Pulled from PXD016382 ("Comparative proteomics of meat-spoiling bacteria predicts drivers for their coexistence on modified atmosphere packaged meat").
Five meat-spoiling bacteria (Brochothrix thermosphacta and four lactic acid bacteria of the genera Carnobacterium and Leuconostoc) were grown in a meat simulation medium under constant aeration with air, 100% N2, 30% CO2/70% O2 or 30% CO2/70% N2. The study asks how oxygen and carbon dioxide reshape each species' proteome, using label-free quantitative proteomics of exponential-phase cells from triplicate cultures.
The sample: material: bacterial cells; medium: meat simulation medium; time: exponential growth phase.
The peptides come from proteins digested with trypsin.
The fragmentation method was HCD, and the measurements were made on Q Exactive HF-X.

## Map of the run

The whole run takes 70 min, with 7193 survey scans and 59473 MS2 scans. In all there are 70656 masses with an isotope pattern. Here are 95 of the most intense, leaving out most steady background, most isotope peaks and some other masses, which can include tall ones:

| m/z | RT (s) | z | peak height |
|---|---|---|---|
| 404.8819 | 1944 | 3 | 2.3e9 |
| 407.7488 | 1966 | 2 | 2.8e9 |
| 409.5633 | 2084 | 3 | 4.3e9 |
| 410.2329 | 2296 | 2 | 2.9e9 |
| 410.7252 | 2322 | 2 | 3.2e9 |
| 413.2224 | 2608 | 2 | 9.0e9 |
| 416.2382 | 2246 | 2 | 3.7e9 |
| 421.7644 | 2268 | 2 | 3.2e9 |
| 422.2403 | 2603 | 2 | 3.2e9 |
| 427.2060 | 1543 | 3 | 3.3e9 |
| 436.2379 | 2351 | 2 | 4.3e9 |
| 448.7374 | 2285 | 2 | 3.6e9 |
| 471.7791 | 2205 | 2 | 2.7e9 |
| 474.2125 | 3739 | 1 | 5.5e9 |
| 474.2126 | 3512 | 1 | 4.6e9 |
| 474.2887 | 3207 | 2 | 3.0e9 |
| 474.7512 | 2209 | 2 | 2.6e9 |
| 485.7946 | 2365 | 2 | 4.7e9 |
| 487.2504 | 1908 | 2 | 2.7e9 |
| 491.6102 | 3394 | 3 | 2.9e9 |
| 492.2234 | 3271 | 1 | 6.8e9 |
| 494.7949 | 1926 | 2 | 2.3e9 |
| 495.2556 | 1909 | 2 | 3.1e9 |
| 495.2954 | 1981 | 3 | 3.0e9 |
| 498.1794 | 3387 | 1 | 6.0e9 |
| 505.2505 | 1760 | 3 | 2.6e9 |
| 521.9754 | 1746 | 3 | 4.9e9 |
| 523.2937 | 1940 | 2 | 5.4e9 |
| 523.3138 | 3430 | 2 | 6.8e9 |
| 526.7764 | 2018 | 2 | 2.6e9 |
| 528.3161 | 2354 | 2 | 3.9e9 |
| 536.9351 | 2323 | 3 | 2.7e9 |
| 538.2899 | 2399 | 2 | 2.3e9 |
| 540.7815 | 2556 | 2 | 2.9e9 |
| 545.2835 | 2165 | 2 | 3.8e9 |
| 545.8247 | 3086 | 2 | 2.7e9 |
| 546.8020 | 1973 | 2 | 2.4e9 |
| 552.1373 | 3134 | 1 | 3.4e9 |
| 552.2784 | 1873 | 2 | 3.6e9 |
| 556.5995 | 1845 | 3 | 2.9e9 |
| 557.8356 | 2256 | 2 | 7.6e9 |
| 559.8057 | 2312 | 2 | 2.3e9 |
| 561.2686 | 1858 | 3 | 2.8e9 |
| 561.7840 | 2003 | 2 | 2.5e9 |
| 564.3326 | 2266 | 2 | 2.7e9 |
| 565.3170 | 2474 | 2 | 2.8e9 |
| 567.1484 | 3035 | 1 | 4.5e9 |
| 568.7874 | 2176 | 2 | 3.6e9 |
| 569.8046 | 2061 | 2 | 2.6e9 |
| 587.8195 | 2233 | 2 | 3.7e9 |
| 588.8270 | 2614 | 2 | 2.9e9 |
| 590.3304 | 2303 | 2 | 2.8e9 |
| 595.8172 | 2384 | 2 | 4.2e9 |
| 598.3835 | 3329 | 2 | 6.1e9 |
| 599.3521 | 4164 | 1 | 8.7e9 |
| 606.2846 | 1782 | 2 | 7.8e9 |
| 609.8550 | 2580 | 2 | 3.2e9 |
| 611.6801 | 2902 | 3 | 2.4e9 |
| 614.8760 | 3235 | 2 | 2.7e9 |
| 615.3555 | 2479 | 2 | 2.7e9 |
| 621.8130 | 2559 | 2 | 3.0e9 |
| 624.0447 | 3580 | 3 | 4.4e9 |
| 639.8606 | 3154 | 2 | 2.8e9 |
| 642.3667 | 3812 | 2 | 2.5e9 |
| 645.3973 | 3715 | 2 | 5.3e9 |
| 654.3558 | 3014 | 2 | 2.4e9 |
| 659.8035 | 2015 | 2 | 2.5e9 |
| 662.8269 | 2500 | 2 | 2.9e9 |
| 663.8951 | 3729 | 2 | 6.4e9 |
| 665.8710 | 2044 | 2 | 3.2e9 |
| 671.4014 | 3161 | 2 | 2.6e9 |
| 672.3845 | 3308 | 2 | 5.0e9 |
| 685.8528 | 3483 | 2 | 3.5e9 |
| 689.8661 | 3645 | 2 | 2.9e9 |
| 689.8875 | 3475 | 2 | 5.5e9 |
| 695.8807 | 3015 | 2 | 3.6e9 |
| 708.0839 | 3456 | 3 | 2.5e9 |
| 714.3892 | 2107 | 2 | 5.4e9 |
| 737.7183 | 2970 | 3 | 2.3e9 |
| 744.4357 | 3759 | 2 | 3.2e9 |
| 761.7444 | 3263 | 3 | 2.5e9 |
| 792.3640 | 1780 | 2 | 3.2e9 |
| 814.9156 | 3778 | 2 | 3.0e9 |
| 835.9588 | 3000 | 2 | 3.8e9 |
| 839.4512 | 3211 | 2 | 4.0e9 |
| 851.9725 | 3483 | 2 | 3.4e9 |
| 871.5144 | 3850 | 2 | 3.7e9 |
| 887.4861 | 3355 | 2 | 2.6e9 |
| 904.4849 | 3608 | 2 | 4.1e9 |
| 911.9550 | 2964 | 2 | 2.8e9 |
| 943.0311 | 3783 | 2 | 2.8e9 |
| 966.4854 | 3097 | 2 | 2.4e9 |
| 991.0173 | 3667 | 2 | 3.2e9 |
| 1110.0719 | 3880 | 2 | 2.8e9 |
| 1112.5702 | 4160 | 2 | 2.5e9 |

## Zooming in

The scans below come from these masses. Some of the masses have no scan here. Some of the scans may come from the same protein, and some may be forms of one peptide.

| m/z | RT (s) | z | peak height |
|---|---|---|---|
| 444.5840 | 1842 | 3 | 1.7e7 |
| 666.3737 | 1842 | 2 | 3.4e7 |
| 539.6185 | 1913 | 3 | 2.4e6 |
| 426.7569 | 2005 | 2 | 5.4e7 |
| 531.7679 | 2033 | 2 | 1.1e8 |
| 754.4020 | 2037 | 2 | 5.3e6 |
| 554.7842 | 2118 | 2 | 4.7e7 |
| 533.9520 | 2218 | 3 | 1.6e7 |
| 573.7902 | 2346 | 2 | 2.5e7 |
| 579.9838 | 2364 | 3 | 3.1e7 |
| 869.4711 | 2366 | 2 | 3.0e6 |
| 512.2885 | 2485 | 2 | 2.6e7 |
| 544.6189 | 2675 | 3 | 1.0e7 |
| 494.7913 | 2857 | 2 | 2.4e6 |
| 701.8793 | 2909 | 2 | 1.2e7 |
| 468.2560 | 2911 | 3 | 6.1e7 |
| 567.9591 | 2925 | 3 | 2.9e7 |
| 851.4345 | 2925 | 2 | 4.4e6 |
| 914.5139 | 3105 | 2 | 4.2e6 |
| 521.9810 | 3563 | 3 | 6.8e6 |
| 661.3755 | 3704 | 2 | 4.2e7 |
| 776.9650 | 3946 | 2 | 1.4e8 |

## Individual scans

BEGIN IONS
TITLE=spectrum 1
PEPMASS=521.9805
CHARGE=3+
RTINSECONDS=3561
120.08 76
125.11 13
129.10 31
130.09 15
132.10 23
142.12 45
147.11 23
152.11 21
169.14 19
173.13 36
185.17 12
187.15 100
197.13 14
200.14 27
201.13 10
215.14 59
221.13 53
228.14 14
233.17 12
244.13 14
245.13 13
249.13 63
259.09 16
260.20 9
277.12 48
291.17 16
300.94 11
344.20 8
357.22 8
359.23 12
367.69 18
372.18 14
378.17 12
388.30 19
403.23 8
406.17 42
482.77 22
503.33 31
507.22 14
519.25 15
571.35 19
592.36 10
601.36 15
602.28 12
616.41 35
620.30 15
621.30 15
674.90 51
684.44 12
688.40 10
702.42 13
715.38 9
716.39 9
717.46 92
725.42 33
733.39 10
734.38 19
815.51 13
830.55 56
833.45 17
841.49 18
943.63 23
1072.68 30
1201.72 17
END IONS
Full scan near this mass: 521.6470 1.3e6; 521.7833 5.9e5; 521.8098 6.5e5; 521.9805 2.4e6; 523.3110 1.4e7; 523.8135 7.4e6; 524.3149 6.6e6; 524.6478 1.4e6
Assignments: 147.11 -> y1 +K; 260.20 -> y2 +I; 388.30 -> y3 +K; 503.33 -> y4 +D; 616.41 -> y5 +L; 717.46 -> y6 +T; 359.23 -> y6++; 830.55 -> y7 +L; 943.63 -> y8 +L; 1072.68 -> y9 +E; 1201.72 -> y10 +E; 601.36 -> y10++; 674.90 -> y11++ +F; 725.42 -> y12++ +T; 215.14 -> b2 +LT; 620.30 -> b5 +FEE; 733.39 -> b6 +L; 129.10 -> y1-H2O; 130.09 -> y1-NH3; 592.36 -> y10-H2O++; 197.13 -> b2-H2O; 344.20 -> b3-H2O; 715.38 -> b6-H2O; 187.15 -> a2; 221.13 -> internal TF-CO; 244.13 -> internal DK; 249.13 -> internal TF; 259.09 -> internal EE; 277.12 -> internal FE; 357.22 -> internal LDK; 372.18 -> internal EEL; 378.17 -> internal TFE; 406.17 -> internal FEE; 507.22 -> internal TFEE; 519.25 -> internal FEEL; 120.08 -> immonium F
Candidate: LTFEELLTLDKIK selected as M+1, 99%
Source protein: DNA ligase (ligA, A0A7Z8D0D8)

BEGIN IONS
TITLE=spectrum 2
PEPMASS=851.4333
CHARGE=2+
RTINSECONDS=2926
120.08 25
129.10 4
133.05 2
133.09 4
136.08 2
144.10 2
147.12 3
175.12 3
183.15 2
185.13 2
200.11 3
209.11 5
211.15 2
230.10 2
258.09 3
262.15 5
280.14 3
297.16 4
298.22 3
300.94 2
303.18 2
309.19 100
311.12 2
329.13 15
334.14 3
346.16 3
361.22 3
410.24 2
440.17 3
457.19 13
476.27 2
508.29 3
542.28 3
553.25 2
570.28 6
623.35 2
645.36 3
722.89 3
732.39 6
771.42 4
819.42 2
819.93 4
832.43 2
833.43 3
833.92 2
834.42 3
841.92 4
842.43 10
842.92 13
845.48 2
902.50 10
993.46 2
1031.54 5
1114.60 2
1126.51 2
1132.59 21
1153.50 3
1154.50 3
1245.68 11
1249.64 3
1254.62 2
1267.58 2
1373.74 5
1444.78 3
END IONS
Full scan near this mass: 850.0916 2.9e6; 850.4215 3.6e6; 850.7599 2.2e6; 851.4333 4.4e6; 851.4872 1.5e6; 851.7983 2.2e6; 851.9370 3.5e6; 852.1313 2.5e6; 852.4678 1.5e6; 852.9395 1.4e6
Assignments: 175.12 -> y1 +R; 262.15 -> y2 +S; 361.22 -> y3 +V; 508.29 -> y4 +F; 645.36 -> y5 +H; 732.39 -> y6 +S; 845.48 -> y7 +L; 902.50 -> y8 +G; 1031.54 -> y9 +E; 1132.59 -> y10 +T; 1245.68 -> y11 +I; 1373.74 -> y12 +Q; 1444.78 -> y13 +A; 722.89 -> y13++; 771.42 -> y14++ +P; 258.09 -> b2 +C[+57.0215]P; 329.13 -> b3 +A; 457.19 -> b4 +Q; 570.28 -> b5 +I; 311.12 -> b3-H2O; 440.17 -> b4-NH3; 553.25 -> b5-NH3; 133.05 -> a1; 230.10 -> a2; 542.28 -> a5; 842.43 -> precursor-H2O++; 842.92 -> precursor-NH3++; 200.11 -> internal AQ; 297.16 -> internal PAQ; 410.24 -> internal PAQI; 120.08 -> immonium F
Candidate: C[+57.0215]PAQITEGLSHFVSR, 99%
Source protein: DNA ligase (ligA, A0A7Z8D0D8)

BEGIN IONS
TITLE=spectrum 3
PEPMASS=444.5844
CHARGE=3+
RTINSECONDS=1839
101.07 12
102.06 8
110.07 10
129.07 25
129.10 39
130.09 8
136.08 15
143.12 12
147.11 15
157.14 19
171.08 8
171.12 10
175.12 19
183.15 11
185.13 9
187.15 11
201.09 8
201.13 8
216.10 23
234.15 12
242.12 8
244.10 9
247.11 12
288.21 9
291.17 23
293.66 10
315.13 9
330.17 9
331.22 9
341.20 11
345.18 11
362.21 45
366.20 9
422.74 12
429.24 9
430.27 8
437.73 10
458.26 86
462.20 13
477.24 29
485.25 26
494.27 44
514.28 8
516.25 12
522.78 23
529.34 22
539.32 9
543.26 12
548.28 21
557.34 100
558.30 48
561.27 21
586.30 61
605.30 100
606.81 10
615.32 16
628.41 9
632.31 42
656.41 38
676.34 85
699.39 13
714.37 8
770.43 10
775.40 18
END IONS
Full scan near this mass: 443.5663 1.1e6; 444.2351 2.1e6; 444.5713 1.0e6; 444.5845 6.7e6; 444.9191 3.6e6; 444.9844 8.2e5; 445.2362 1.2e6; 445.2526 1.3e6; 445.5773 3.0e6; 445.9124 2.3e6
Assignments: 147.11 -> y1 +K; 234.15 -> y2 +S; 291.17 -> y3 +G; 362.21 -> y4 +A; 477.24 -> y5 +D; 548.28 -> y6 +A; 605.30 -> y7 +G; 676.34 -> y8 +A; 775.40 -> y9 +V; 345.18 -> b3 +KTD; 458.26 -> b4 +I; 557.34 -> b5 +V; 656.41 -> b6 +V; 129.10 -> y1-H2O; 130.09 -> y1-NH3; 539.32 -> b5-H2O; 430.27 -> a4; 529.34 -> a5; 628.41 -> a6; 101.07 -> internal AG-CO; 129.07 -> internal AG; 143.12 -> internal VA-CO; 171.12 -> internal VA; 216.10 -> internal AGS; 244.10 -> internal GAD; 315.13 -> internal AGAD; 330.17 -> internal TDI; 429.24 -> internal TDIV
Candidate: KTDIVVAGADAGSK, 99%
Source protein: DNA ligase (ligA, A0A7Z8D0D8)

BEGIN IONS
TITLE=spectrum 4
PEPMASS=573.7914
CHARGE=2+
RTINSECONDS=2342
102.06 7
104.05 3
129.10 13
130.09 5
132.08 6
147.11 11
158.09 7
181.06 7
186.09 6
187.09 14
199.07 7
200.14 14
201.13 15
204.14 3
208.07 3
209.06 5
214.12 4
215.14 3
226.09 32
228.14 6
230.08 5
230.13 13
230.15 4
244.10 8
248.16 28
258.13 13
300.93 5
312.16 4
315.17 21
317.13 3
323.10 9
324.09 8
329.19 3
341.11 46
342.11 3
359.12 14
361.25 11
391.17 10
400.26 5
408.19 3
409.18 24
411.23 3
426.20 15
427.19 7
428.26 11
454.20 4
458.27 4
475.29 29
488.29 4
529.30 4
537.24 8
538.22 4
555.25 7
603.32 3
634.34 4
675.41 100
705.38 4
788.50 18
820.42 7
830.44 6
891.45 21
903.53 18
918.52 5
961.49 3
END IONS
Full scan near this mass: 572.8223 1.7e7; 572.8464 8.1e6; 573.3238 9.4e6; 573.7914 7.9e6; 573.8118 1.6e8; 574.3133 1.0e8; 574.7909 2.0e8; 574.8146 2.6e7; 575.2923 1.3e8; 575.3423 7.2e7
Assignments: 147.11 -> y1 +K; 488.29 -> y5; 603.32 -> y6 +D; 830.44 -> y8 +NI; 961.49 -> y9 +M; 186.09 -> b2 +NA; 317.13 -> b3 +M; 129.10 -> y1-H2O; 130.09 -> y1-NH3; 158.09 -> a2; 104.05 -> immonium M
Candidate: NAMNIDGLGNK, 90%
Source protein: DNA ligase (ligA, A0A7Z8D0D8)
Probably mixed in: ENDITVNITK (2+), giving 244.10 -> b2; 248.16 -> y2; 359.12 -> b3; 361.25 -> y3; 475.29 -> y4; 675.41 -> y6; 788.50 -> y7; 903.53 -> y8

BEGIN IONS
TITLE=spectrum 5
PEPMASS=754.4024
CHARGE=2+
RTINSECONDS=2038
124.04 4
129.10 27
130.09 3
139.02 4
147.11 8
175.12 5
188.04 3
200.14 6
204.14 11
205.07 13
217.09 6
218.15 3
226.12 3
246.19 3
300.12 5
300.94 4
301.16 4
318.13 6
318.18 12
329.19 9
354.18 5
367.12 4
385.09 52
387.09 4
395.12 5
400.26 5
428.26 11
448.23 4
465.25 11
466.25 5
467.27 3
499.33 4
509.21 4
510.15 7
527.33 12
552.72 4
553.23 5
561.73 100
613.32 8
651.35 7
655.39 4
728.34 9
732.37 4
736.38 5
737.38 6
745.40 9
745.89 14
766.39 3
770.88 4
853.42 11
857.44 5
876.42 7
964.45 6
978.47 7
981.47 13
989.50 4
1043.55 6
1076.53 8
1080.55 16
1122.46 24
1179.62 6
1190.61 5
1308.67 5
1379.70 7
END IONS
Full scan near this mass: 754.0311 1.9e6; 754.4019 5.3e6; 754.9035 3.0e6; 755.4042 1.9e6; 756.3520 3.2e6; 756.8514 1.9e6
Assignments: 147.11 -> y1 +K; 204.14 -> y2 +G; 318.18 -> y3 +N; 465.25 -> y4 +F; 651.35 -> y6 +SV; 766.39 -> y7 +D; 853.42 -> y8 +S; 981.47 -> y9 +Q; 1080.55 -> y10 +V; 1179.62 -> y11 +V; 1308.67 -> y12 +E; 1379.70 -> y13 +A; 200.14 -> b2 +KA; 329.19 -> b3 +E; 428.26 -> b4 +V; 527.33 -> b5 +V; 655.39 -> b6 +Q; 857.44 -> b8 +SD; 1043.55 -> b10 +SV; 1190.61 -> b11 +F; 129.10 -> y1-H2O; 130.09 -> y1-NH3; 301.16 -> y3-NH3; 448.23 -> y4-NH3; 964.45 -> y9-NH3; 400.26 -> a4; 499.33 -> a5; 745.40 -> precursor-H2O++; 745.89 -> precursor-NH3++
Candidate: KAEVVQSDSVFNGK, 99%
Source protein: DNA ligase (ligA, A0A7Z8D0D8)
Probably mixed in: SETLSLSEQQEQK (2+), giving 217.09 -> b2; 318.13 -> b3; 876.42 -> y7; 989.50 -> y8; 1076.53 -> y9

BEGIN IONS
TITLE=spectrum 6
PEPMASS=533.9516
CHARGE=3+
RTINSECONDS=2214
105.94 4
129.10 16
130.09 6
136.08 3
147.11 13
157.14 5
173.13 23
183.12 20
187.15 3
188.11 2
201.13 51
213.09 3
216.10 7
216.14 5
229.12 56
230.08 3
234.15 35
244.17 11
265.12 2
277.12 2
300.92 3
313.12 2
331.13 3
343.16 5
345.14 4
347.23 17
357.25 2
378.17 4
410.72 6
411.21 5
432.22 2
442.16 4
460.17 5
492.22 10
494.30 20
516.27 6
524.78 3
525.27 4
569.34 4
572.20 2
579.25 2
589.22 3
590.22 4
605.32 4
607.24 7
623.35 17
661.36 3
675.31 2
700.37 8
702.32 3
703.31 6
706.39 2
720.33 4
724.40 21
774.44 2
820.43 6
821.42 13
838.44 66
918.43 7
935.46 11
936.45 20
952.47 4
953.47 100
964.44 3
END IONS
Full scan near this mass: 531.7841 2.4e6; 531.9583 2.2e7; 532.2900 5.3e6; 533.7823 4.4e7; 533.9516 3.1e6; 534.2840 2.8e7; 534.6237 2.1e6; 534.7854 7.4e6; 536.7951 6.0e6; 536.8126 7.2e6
Assignments: 147.11 -> y1 +K; 244.17 -> y2 +P; 357.25 -> y3 +L; 569.34 -> y5 +PD; 201.13 -> b2 +SI; 129.10 -> y1-H2O; 130.09 -> y1-NH3; 183.12 -> b2-H2O; 173.13 -> a2; 136.08 -> immonium Y
Candidate: SIYKEHAAMPDLPK, 90%
Source protein: Ribosomal RNA small subunit methyltransferase H (mraW, A0A7Z8CXK1)
Probably mixed in: IDNTEFISK (2+), giving 229.12 -> b2; 234.15 -> y2; 343.16 -> b3; 347.23 -> y3; 494.30 -> y4; 623.35 -> y5; 720.33 -> b6; 724.40 -> y6; 838.44 -> y7; 953.47 -> y8

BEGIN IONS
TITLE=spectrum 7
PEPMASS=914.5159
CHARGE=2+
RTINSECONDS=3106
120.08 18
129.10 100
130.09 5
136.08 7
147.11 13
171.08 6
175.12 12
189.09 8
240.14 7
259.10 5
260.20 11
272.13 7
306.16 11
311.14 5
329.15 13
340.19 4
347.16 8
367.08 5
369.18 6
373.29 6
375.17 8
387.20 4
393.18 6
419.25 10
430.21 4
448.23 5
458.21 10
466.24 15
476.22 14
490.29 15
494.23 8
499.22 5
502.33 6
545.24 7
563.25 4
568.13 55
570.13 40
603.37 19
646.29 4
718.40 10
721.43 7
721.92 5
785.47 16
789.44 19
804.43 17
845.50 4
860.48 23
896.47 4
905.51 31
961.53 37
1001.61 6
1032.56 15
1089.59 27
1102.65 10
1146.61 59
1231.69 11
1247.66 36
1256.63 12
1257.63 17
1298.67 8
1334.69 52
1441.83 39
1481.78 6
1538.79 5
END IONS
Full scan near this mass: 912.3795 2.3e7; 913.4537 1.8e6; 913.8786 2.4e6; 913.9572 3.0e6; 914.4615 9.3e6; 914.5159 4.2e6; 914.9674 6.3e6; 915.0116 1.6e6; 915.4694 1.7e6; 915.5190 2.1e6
Assignments: 147.11 -> y1 +K; 260.20 -> y2 +I; 373.29 -> y3 +I; 502.33 -> y4 +E; 1001.61 -> y9; 1102.65 -> y10 +T; 1231.69 -> y11 +E; 1441.83 -> y13 +PI; 785.47 -> y14++ +K; 259.10 -> b2 +EE; 387.20 -> b3 +K; 129.10 -> y1-H2O; 130.09 -> y1-NH3; 369.18 -> b3-H2O; 466.24 -> b4-H2O; 905.51 -> precursor-H2O++
Candidate: EEKPIETTGELVEIIK, 99%
Source protein: Ribosomal RNA small subunit methyltransferase H (mraW, A0A7Z8CXK1)
Probably mixed in: TSTGFSTGGATAADIALMR (2+), giving 175.12 -> y1; 189.09 -> b2; 347.16 -> b4; 419.25 -> y3; 490.29 -> y4; 494.23 -> b5; 603.37 -> y5; 718.40 -> y6; 789.44 -> y7; 860.48 -> y8; 961.53 -> y9; 1032.56 -> y10; 1089.59 -> y11; 1146.61 -> y12; 1247.66 -> y13; 1334.69 -> y14; 1538.79 -> y16

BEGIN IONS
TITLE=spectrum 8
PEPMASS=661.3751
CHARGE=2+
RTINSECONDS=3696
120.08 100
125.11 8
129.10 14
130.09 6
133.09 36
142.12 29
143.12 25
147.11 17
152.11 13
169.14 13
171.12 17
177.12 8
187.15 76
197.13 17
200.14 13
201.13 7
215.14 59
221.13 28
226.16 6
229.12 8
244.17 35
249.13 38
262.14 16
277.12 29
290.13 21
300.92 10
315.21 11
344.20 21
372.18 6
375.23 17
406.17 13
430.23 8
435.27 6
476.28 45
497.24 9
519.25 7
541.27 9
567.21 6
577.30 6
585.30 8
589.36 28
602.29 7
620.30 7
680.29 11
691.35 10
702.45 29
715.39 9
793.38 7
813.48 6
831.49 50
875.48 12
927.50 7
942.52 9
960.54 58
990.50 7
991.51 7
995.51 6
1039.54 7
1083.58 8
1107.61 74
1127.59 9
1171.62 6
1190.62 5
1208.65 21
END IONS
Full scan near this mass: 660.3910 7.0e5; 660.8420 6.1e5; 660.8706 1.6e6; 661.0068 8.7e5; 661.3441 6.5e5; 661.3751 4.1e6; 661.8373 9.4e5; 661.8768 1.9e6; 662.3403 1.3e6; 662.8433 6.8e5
Assignments: 147.11 -> y1 +K; 262.14 -> y2 +D; 375.23 -> y3 +L; 476.28 -> y4 +T; 589.36 -> y5 +L; 702.45 -> y6 +L; 831.49 -> y7 +E; 960.54 -> y8 +E; 1107.61 -> y9 +F; 1208.65 -> y10 +T; 215.14 -> b2 +LT; 620.30 -> b5 +FEE; 129.10 -> y1-H2O; 130.09 -> y1-NH3; 813.48 -> y7-H2O; 942.52 -> y8-H2O; 197.13 -> b2-H2O; 344.20 -> b3-H2O; 602.29 -> b5-H2O; 187.15 -> a2; 201.13 -> internal LD-CO; 221.13 -> internal TF-CO; 229.12 -> internal LD; 249.13 -> internal TF; 277.12 -> internal FE; 372.18 -> internal EEL; 406.17 -> internal FEE; 519.25 -> internal FEEL; 120.08 -> immonium F
Candidate: LTFEELLTLDK, 99%
Source protein: DNA ligase (ligA, A0A7Z8D0D8)

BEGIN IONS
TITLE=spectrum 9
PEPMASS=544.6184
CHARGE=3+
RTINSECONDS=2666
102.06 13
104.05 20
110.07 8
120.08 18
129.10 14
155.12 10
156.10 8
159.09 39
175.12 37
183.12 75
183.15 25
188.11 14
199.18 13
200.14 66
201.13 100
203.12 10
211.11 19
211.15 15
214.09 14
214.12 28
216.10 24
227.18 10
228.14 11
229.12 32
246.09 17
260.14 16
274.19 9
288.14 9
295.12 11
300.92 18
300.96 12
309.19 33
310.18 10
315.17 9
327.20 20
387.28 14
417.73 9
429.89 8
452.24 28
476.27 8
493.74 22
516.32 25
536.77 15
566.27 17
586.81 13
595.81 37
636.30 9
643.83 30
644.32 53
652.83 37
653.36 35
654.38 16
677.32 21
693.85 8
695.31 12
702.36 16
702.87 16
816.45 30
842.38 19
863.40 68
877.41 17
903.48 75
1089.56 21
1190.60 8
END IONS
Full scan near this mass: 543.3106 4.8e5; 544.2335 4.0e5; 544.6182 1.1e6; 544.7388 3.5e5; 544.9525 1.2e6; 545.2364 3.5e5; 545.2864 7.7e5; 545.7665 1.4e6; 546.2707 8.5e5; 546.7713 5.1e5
Assignments: 175.12 -> y1 +R; 274.19 -> y2 +V; 387.28 -> y3 +L; 516.32 -> y4 +E; 327.20 -> y5++ +H; 816.45 -> y6 +Y; 903.48 -> y7 +S; 452.24 -> y7++; 1089.56 -> y8 +W; 1190.60 -> y9 +T; 595.81 -> y9++; 652.83 -> y10++ +N; 702.36 -> y11++ +V; 229.12 -> b2 +EV; 536.77 -> y8-NH3++; 586.81 -> y9-H2O++; 643.83 -> y10-H2O++; 644.32 -> y10-NH3++; 693.85 -> y11-NH3++; 211.11 -> b2-H2O; 310.18 -> b3-H2O; 102.06 -> a1; 201.13 -> a2; 188.11 -> internal NT-CO; 214.12 -> internal VN; 216.10 -> internal NT; 260.14 -> internal TW-CO; 288.14 -> internal TW; 315.17 -> internal VNT; 110.07 -> immonium H; 159.09 -> immonium W; 702.87 -> y11++ 13C
Candidate: EVVNTWSYHELVR, 99%
Source protein: Ribosomal RNA small subunit methyltransferase H (mraW, A0A7Z8CXK1)

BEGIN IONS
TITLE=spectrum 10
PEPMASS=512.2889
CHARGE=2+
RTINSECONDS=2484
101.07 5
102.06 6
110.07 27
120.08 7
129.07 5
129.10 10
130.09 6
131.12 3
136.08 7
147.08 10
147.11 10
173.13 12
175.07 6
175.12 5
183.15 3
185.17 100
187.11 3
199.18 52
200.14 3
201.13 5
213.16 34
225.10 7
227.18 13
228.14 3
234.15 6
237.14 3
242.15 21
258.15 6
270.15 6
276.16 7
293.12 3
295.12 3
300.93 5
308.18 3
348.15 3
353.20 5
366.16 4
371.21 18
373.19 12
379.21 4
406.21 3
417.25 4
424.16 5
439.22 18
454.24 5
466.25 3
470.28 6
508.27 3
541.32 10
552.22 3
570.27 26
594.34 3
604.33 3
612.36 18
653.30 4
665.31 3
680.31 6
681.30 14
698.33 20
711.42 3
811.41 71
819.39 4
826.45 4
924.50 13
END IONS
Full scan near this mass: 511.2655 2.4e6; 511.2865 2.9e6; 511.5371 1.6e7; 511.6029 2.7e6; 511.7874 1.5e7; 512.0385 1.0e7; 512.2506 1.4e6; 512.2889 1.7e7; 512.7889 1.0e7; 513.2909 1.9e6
Assignments: 147.11 -> y1 +K; 276.16 -> y2 +E; 439.22 -> y3 +Y; 570.27 -> y4 +M; 698.33 -> y5 +Q; 811.41 -> y6 +I; 406.21 -> y6++; 924.50 -> y7 +I; 213.16 -> b2 +VI; 129.10 -> y1-H2O; 130.09 -> y1-NH3; 258.15 -> y2-H2O; 680.31 -> y5-H2O; 681.30 -> y5-NH3; 454.24 -> y7-NH3++; 185.17 -> a2; 199.18 -> internal II-CO; 227.18 -> internal II; 242.15 -> internal IQ; 293.12 -> internal YE; 295.12 -> internal MY; 373.19 -> internal IQM; 424.16 -> internal MYE; 552.22 -> internal QMYE; 101.07 -> immonium Q; 102.06 -> immonium E; 136.08 -> immonium Y
Candidate: VIIQMYEK, 99%
Source protein: DNA ligase (ligA, A0A7Z8D0D8)

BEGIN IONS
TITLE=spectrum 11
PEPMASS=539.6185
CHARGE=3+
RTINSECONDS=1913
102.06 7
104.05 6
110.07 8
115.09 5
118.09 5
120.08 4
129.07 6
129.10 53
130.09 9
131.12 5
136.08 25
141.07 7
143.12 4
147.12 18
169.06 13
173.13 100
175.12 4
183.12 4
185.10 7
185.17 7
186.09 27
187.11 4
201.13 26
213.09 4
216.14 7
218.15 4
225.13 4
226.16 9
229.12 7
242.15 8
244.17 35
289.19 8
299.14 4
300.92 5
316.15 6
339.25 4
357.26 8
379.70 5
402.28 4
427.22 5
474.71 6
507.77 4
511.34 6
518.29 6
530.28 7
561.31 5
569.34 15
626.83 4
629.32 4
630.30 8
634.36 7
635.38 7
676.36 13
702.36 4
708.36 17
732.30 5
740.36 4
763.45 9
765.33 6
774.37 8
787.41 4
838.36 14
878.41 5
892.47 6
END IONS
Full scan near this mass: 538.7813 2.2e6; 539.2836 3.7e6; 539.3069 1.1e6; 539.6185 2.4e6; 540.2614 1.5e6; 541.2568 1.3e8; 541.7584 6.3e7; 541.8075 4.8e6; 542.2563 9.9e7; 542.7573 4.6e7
Assignments: 147.12 -> y1 +K; 244.17 -> y2 +P; 357.26 -> y3 +L; 569.34 -> y5 +PD; 787.41 -> y7 +AM[+15.9949]; 626.83 -> y11++; 708.36 -> y12++ +Y; 201.13 -> b2 +SI; 379.70 -> b6++; 630.30 -> b11++; 129.10 -> y1-H2O; 130.09 -> y1-NH3; 226.16 -> y2-H2O; 339.25 -> y3-H2O; 676.36 -> y12-CH4SO++; 183.12 -> b2-H2O; 173.13 -> a2; 185.10 -> internal PD-CO; 213.09 -> internal PD; 229.12 -> internal DL; 102.06 -> immonium E; 104.05 -> immonium M; 110.07 -> immonium H; 136.08 -> immonium Y
Candidate: SIYKEHAAM[+15.9949]PDLPK selected as M+1, 99%
Source protein: Ribosomal RNA small subunit methyltransferase H (mraW, A0A7Z8CXK1)

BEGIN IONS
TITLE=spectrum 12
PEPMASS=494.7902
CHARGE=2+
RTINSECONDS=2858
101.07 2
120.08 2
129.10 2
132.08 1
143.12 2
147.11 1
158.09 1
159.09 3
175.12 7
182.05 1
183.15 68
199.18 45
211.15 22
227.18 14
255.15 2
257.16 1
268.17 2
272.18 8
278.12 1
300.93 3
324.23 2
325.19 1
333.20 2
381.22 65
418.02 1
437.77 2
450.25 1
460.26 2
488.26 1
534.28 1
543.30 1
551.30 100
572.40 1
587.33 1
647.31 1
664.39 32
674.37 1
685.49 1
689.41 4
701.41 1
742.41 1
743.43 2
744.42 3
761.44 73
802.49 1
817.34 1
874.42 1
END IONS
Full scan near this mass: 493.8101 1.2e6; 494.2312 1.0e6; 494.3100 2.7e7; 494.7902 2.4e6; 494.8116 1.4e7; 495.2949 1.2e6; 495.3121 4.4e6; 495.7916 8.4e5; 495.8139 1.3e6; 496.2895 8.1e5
Assignments: 147.11 -> y1 +K; 333.20 -> y2 +W; 689.41 -> y5 +LDK; 802.49 -> y6 +I; 272.18 -> a2; 159.09 -> immonium W
Candidate: WILDKWK, 90%
Source protein: Lipoprotein (MX635_10120, A0AAW8RCM2)

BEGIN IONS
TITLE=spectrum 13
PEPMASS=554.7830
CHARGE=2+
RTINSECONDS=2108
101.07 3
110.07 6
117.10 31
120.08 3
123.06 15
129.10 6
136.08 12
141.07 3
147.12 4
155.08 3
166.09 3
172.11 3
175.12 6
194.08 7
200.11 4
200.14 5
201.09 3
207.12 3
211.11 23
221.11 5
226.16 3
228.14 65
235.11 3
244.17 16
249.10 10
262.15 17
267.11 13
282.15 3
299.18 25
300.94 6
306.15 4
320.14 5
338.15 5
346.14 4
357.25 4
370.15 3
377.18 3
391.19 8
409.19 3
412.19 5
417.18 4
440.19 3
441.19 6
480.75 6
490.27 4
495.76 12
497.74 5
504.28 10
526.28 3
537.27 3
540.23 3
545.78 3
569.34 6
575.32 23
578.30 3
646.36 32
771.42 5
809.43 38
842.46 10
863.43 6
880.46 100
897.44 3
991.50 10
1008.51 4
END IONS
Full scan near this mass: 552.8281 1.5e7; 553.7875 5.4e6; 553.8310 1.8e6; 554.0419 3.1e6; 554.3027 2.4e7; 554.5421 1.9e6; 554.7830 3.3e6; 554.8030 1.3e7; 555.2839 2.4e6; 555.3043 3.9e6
Compared with scan 6, this peptide measures about 491.28 Da lighter. The peaks in common include that scan's y1, y2, y3 and y5.
Assignments: 147.12 -> y1 +K; 244.17 -> y2 +P; 357.25 -> y3 +L; 569.34 -> y5 +PD; 771.42 -> y7 +AM; 842.46 -> y8 +A; 490.27 -> y9++ +H; 267.11 -> b2 +EH; 338.15 -> b3 +A; 409.19 -> b4 +A; 540.23 -> b5 +M; 129.10 -> y1-H2O; 226.16 -> y2-H2O; 249.10 -> b2-H2O; 320.14 -> b3-H2O; 545.78 -> precursor-H2O++; 110.07 -> immonium H
Candidate: EHAAMPDLPK, 90%
Source protein: Ribosomal RNA small subunit methyltransferase H (mraW, A0A7Z8CXK1)

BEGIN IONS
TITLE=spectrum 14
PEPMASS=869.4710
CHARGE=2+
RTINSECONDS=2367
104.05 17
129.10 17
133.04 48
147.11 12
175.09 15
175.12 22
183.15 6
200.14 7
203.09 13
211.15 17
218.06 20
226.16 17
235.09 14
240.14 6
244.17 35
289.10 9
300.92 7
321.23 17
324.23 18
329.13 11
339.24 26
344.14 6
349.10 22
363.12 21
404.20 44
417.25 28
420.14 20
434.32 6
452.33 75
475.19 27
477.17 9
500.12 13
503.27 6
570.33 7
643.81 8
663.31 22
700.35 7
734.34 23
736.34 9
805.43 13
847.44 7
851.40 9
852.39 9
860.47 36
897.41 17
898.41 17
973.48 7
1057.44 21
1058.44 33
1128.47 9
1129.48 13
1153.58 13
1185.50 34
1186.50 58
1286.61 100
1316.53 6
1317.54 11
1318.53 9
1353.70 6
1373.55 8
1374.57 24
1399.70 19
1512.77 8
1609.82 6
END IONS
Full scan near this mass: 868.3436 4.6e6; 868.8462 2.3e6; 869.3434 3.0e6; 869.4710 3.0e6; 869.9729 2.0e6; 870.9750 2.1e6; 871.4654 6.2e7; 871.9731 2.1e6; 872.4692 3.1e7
Assignments: 175.12 -> y1 +R; 973.48 -> y8; 1286.61 -> y11 +PSE; 643.81 -> y11++; 1399.70 -> y12 +L; 700.35 -> y12++; 1512.77 -> y13 +I; 805.43 -> y14++ +P; 226.16 -> b2 +KP; 339.24 -> b3 +I; 452.33 -> b4 +L; 321.23 -> b3-H2O; 434.32 -> b4-H2O; 860.47 -> precursor-H2O++; 324.23 -> internal PIL
Candidate: KPILPSEAELEQNNR, 90%
Source protein: Ribosomal RNA small subunit methyltransferase H (mraW, A0A7Z8CXK1)
Probably mixed in: MAC[+57.0215]GMGAC[+57.0215]YAC[+57.0215]VC[+57.0215]PK (2+), giving 147.11 -> y1; 203.09 -> b2; 244.17 -> y2; 363.12 -> b3; 404.20 -> y3; 420.14 -> b4; 503.27 -> y4; 663.31 -> y5; 734.34 -> y6; 897.41 -> y7; 1057.44 -> y8; 1185.50 -> y10

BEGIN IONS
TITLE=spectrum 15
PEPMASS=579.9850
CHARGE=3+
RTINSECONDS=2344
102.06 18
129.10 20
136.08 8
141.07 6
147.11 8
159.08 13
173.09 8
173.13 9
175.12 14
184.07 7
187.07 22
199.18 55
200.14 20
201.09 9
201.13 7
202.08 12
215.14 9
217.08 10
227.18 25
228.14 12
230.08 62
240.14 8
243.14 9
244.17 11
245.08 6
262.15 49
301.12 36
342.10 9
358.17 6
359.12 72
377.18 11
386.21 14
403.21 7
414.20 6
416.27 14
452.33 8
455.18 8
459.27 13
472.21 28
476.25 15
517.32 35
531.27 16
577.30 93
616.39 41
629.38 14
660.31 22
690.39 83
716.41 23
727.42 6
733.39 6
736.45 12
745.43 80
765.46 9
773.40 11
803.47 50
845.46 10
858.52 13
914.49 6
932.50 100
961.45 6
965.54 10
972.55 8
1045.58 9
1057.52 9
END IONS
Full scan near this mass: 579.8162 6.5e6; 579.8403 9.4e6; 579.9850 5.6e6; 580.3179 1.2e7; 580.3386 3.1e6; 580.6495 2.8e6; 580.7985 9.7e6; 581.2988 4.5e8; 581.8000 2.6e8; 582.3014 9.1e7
Assignments: 175.12 -> y1 +R; 403.21 -> y3 +NN; 531.27 -> y4 +Q; 660.31 -> y5 +E; 773.40 -> y6 +L; 452.33 -> b4; 765.46 -> b7 +PSE; 965.54 -> b9 +AE; 102.06 -> immonium E
Candidate: KPILPSEAELEQNNR, 90%
Source protein: Ribosomal RNA small subunit methyltransferase H (mraW, A0A7Z8CXK1)
Probably mixed in: GENIEVTGAIR (2+), giving 187.07 -> b2; 301.12 -> b3; 414.20 -> b4; 416.27 -> y4; 517.32 -> y5; 616.39 -> y6; 745.43 -> y7; 858.52 -> y8; 972.55 -> y9

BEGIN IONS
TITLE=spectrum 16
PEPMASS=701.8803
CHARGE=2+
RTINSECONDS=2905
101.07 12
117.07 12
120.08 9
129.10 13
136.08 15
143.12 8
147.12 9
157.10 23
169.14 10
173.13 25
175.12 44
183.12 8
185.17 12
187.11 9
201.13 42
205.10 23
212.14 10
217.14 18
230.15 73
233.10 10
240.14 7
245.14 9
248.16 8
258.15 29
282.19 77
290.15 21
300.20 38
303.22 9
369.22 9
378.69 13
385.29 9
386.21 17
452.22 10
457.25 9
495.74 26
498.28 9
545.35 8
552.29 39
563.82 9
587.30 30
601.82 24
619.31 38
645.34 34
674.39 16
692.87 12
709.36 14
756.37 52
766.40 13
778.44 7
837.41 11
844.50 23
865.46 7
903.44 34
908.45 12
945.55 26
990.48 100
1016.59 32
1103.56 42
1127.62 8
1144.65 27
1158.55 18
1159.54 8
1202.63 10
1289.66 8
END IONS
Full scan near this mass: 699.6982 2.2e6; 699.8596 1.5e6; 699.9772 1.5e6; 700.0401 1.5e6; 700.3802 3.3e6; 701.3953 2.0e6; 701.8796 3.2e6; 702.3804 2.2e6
Assignments: 175.12 -> y1 +R; 290.15 -> y2 +D; 619.31 -> y5 +SLE; 756.37 -> y6 +H; 378.69 -> y6++; 903.44 -> y7 +F; 452.22 -> y7++; 990.48 -> y8 +S; 495.74 -> y8++; 1103.56 -> y9 +I; 552.29 -> y9++; 1202.63 -> y10 +V; 601.82 -> y10++; 1289.66 -> y11 +S; 645.34 -> y11++; 201.13 -> b2 +IS; 300.20 -> b3 +V; 183.12 -> b2-H2O; 282.19 -> b3-H2O; 173.13 -> a2; 692.87 -> precursor-H2O++; 187.11 -> internal SV; 120.08 -> immonium F
Candidate: ISVISFHSLEDR, 99%
Source protein: Ribosomal RNA small subunit methyltransferase H (mraW, A0A7Z8CXK1)
Probably mixed in: IMSYAQGFAQMR (2+), giving 245.14 -> b2; 709.36 -> y6; 837.41 -> y7; 908.45 -> y8; 1158.55 -> y10

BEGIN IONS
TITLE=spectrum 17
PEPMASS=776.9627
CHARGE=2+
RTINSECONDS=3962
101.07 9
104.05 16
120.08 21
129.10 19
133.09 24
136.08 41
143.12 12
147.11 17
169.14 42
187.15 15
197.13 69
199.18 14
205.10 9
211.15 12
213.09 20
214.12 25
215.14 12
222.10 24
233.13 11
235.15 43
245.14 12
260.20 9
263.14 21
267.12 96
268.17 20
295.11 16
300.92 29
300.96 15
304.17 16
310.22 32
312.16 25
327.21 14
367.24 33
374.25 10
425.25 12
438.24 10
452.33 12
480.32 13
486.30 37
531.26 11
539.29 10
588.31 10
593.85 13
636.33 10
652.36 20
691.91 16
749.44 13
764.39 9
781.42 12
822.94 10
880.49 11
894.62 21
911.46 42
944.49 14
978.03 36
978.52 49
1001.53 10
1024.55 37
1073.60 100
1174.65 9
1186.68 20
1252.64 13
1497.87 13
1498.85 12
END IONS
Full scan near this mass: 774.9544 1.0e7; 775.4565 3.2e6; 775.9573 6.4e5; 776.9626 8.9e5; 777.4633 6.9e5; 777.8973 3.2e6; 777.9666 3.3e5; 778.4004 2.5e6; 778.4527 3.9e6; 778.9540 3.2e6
Assignments: 147.11 -> y1 +K; 260.20 -> y2 +L; 486.30 -> y4 +PE; 1073.60 -> y9; 1186.68 -> y10 +L; 593.85 -> y10++; 691.91 -> y12++ +PV; 268.17 -> b3 +GLP; 367.24 -> b4 +V; 480.32 -> b5 +L; 129.10 -> y1-H2O; 143.12 -> a2; 452.33 -> a5; 310.22 -> internal LPV; 588.31 -> internal PTEFL; 120.08 -> immonium F
Candidate: GLPVLPTEFLPELK, 99%
Source protein: Ribosomal RNA small subunit methyltransferase H (mraW, A0A7Z8CXK1)
Probably mixed in: GSASDIIFQMMGGLK (2+), giving 374.25 -> y4; 636.33 -> y6; 764.39 -> y7; 911.46 -> y8; 1024.55 -> y9

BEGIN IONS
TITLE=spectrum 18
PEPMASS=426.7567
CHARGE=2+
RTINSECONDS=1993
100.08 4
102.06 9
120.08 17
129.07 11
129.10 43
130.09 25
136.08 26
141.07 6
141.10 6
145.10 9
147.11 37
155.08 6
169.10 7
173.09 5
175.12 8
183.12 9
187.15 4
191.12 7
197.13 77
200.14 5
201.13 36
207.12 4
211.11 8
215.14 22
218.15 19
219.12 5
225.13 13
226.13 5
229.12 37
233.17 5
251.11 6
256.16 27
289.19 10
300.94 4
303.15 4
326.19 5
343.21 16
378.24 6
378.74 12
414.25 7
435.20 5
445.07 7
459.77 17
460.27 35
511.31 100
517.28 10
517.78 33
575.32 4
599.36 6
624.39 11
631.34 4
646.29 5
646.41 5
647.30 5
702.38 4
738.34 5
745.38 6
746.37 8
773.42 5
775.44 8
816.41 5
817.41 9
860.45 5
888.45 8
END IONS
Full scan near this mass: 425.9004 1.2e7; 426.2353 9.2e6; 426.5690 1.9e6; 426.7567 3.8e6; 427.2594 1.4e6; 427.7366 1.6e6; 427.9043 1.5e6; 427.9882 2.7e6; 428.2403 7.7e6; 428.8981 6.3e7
Assignments: 175.12 -> y1 +R; 343.21 -> y3 +PA; 414.25 -> y4 +A; 511.31 -> y5 +P; 256.16 -> y5++; 624.39 -> y6 +I; 229.12 -> b2 +EV; 326.19 -> y3-NH3; 211.11 -> b2-H2O; 102.06 -> a1; 201.13 -> a2
Candidate: EVIPAPAR, 85%
Source protein: Ribosomal RNA small subunit methyltransferase H (mraW, A0A7Z8CXK1)

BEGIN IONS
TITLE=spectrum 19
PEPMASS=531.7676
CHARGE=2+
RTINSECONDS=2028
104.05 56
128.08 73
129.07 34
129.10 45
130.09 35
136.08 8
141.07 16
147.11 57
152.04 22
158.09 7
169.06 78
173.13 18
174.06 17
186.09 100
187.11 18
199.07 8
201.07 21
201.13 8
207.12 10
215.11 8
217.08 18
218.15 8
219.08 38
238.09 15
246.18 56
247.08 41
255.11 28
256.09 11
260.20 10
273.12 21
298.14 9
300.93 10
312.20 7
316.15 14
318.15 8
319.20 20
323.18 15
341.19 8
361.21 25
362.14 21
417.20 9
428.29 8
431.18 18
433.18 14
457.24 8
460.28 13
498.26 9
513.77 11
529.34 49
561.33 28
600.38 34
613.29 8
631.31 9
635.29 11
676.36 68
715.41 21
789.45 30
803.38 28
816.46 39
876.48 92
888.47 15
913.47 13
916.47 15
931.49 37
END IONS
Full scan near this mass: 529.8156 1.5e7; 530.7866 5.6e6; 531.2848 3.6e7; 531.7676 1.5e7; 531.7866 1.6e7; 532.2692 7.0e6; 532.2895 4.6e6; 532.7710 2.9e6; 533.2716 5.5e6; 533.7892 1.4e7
Assignments: 147.11 -> y1 +K; 218.15 -> y2 +A; 319.20 -> y3 +T; 529.34 -> y5 +PL; 600.38 -> y6 +A; 715.41 -> y7 +D; 816.46 -> y8 +T; 931.49 -> y9 +D; 247.08 -> b2 +MD; 129.10 -> y1-H2O; 130.09 -> y1-NH3; 201.13 -> y2-NH3; 913.47 -> y9-H2O; 457.24 -> y9-H2O++; 219.08 -> a2; 312.20 -> internal PLT; 104.05 -> immonium M
Candidate: MDTDAPLTAK, 99%
Source protein: Ribosomal RNA small subunit methyltransferase H (mraW, A0A7Z8CXK1)
Probably mixed in: GQSIDTVDVK (2+), giving 186.09 -> b2; 246.18 -> y2; 273.12 -> b3; 361.21 -> y3; 460.28 -> y4; 561.33 -> y5; 676.36 -> y6; 789.45 -> y7; 876.48 -> y8

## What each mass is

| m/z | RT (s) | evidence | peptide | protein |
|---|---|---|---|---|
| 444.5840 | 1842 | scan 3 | KTDIVVAGADAGSK | ligA |
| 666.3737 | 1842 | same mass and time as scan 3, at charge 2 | KTDIVVAGADAGSK | ligA |
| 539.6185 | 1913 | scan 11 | SIYKEHAAM[+15.9949]PDLPK selected as M+1 | mraW |
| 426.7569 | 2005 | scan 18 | EVIPAPAR | mraW |
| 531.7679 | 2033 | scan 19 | MDTDAPLTAK | mraW |
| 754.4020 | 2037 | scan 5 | KAEVVQSDSVFNGK | ligA |
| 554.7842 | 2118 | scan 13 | EHAAMPDLPK | mraW |
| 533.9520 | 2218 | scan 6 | SIYKEHAAMPDLPK | mraW |
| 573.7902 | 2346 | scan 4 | NAMNIDGLGNK | ligA |
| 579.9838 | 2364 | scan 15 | KPILPSEAELEQNNR | mraW |
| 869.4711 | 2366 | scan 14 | KPILPSEAELEQNNR | mraW |
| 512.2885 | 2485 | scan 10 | VIIQMYEK | ligA |
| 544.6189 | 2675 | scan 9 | EVVNTWSYHELVR | mraW |
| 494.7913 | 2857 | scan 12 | WILDKWK | Lipoprotein (A0AAW8RCM2) |
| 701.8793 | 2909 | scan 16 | ISVISFHSLEDR | mraW |
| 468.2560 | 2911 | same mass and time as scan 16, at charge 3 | ISVISFHSLEDR | mraW |
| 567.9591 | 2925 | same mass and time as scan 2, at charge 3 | C[+57.0215]PAQITEGLSHFVSR | ligA |
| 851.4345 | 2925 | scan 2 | C[+57.0215]PAQITEGLSHFVSR | ligA |
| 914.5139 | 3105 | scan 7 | EEKPIETTGELVEIIK | mraW |
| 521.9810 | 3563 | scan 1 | LTFEELLTLDKIK selected as M+1 | ligA |
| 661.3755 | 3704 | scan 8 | LTFEELLTLDK | ligA |
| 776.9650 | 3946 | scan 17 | GLPVLPTEFLPELK | mraW |

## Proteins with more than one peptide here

- Scans 1, 2, 3, 4, 5, 8 and 10: 7 peptides of DNA ligase (ligA, A0A7Z8D0D8). These scans cover residues 431-464, 476-488, 589-602 and 636-649 of its 674 residues.
- Scans 6, 7, 9, 11, 13, 14, 15, 16, 17, 18 and 19: 9 peptides of Ribosomal RNA small subunit methyltransferase H (mraW, A0A7Z8CXK1). These scans cover residues 131-153, 176-199, 241-252, 256-283 and 288-302 of its 317 residues.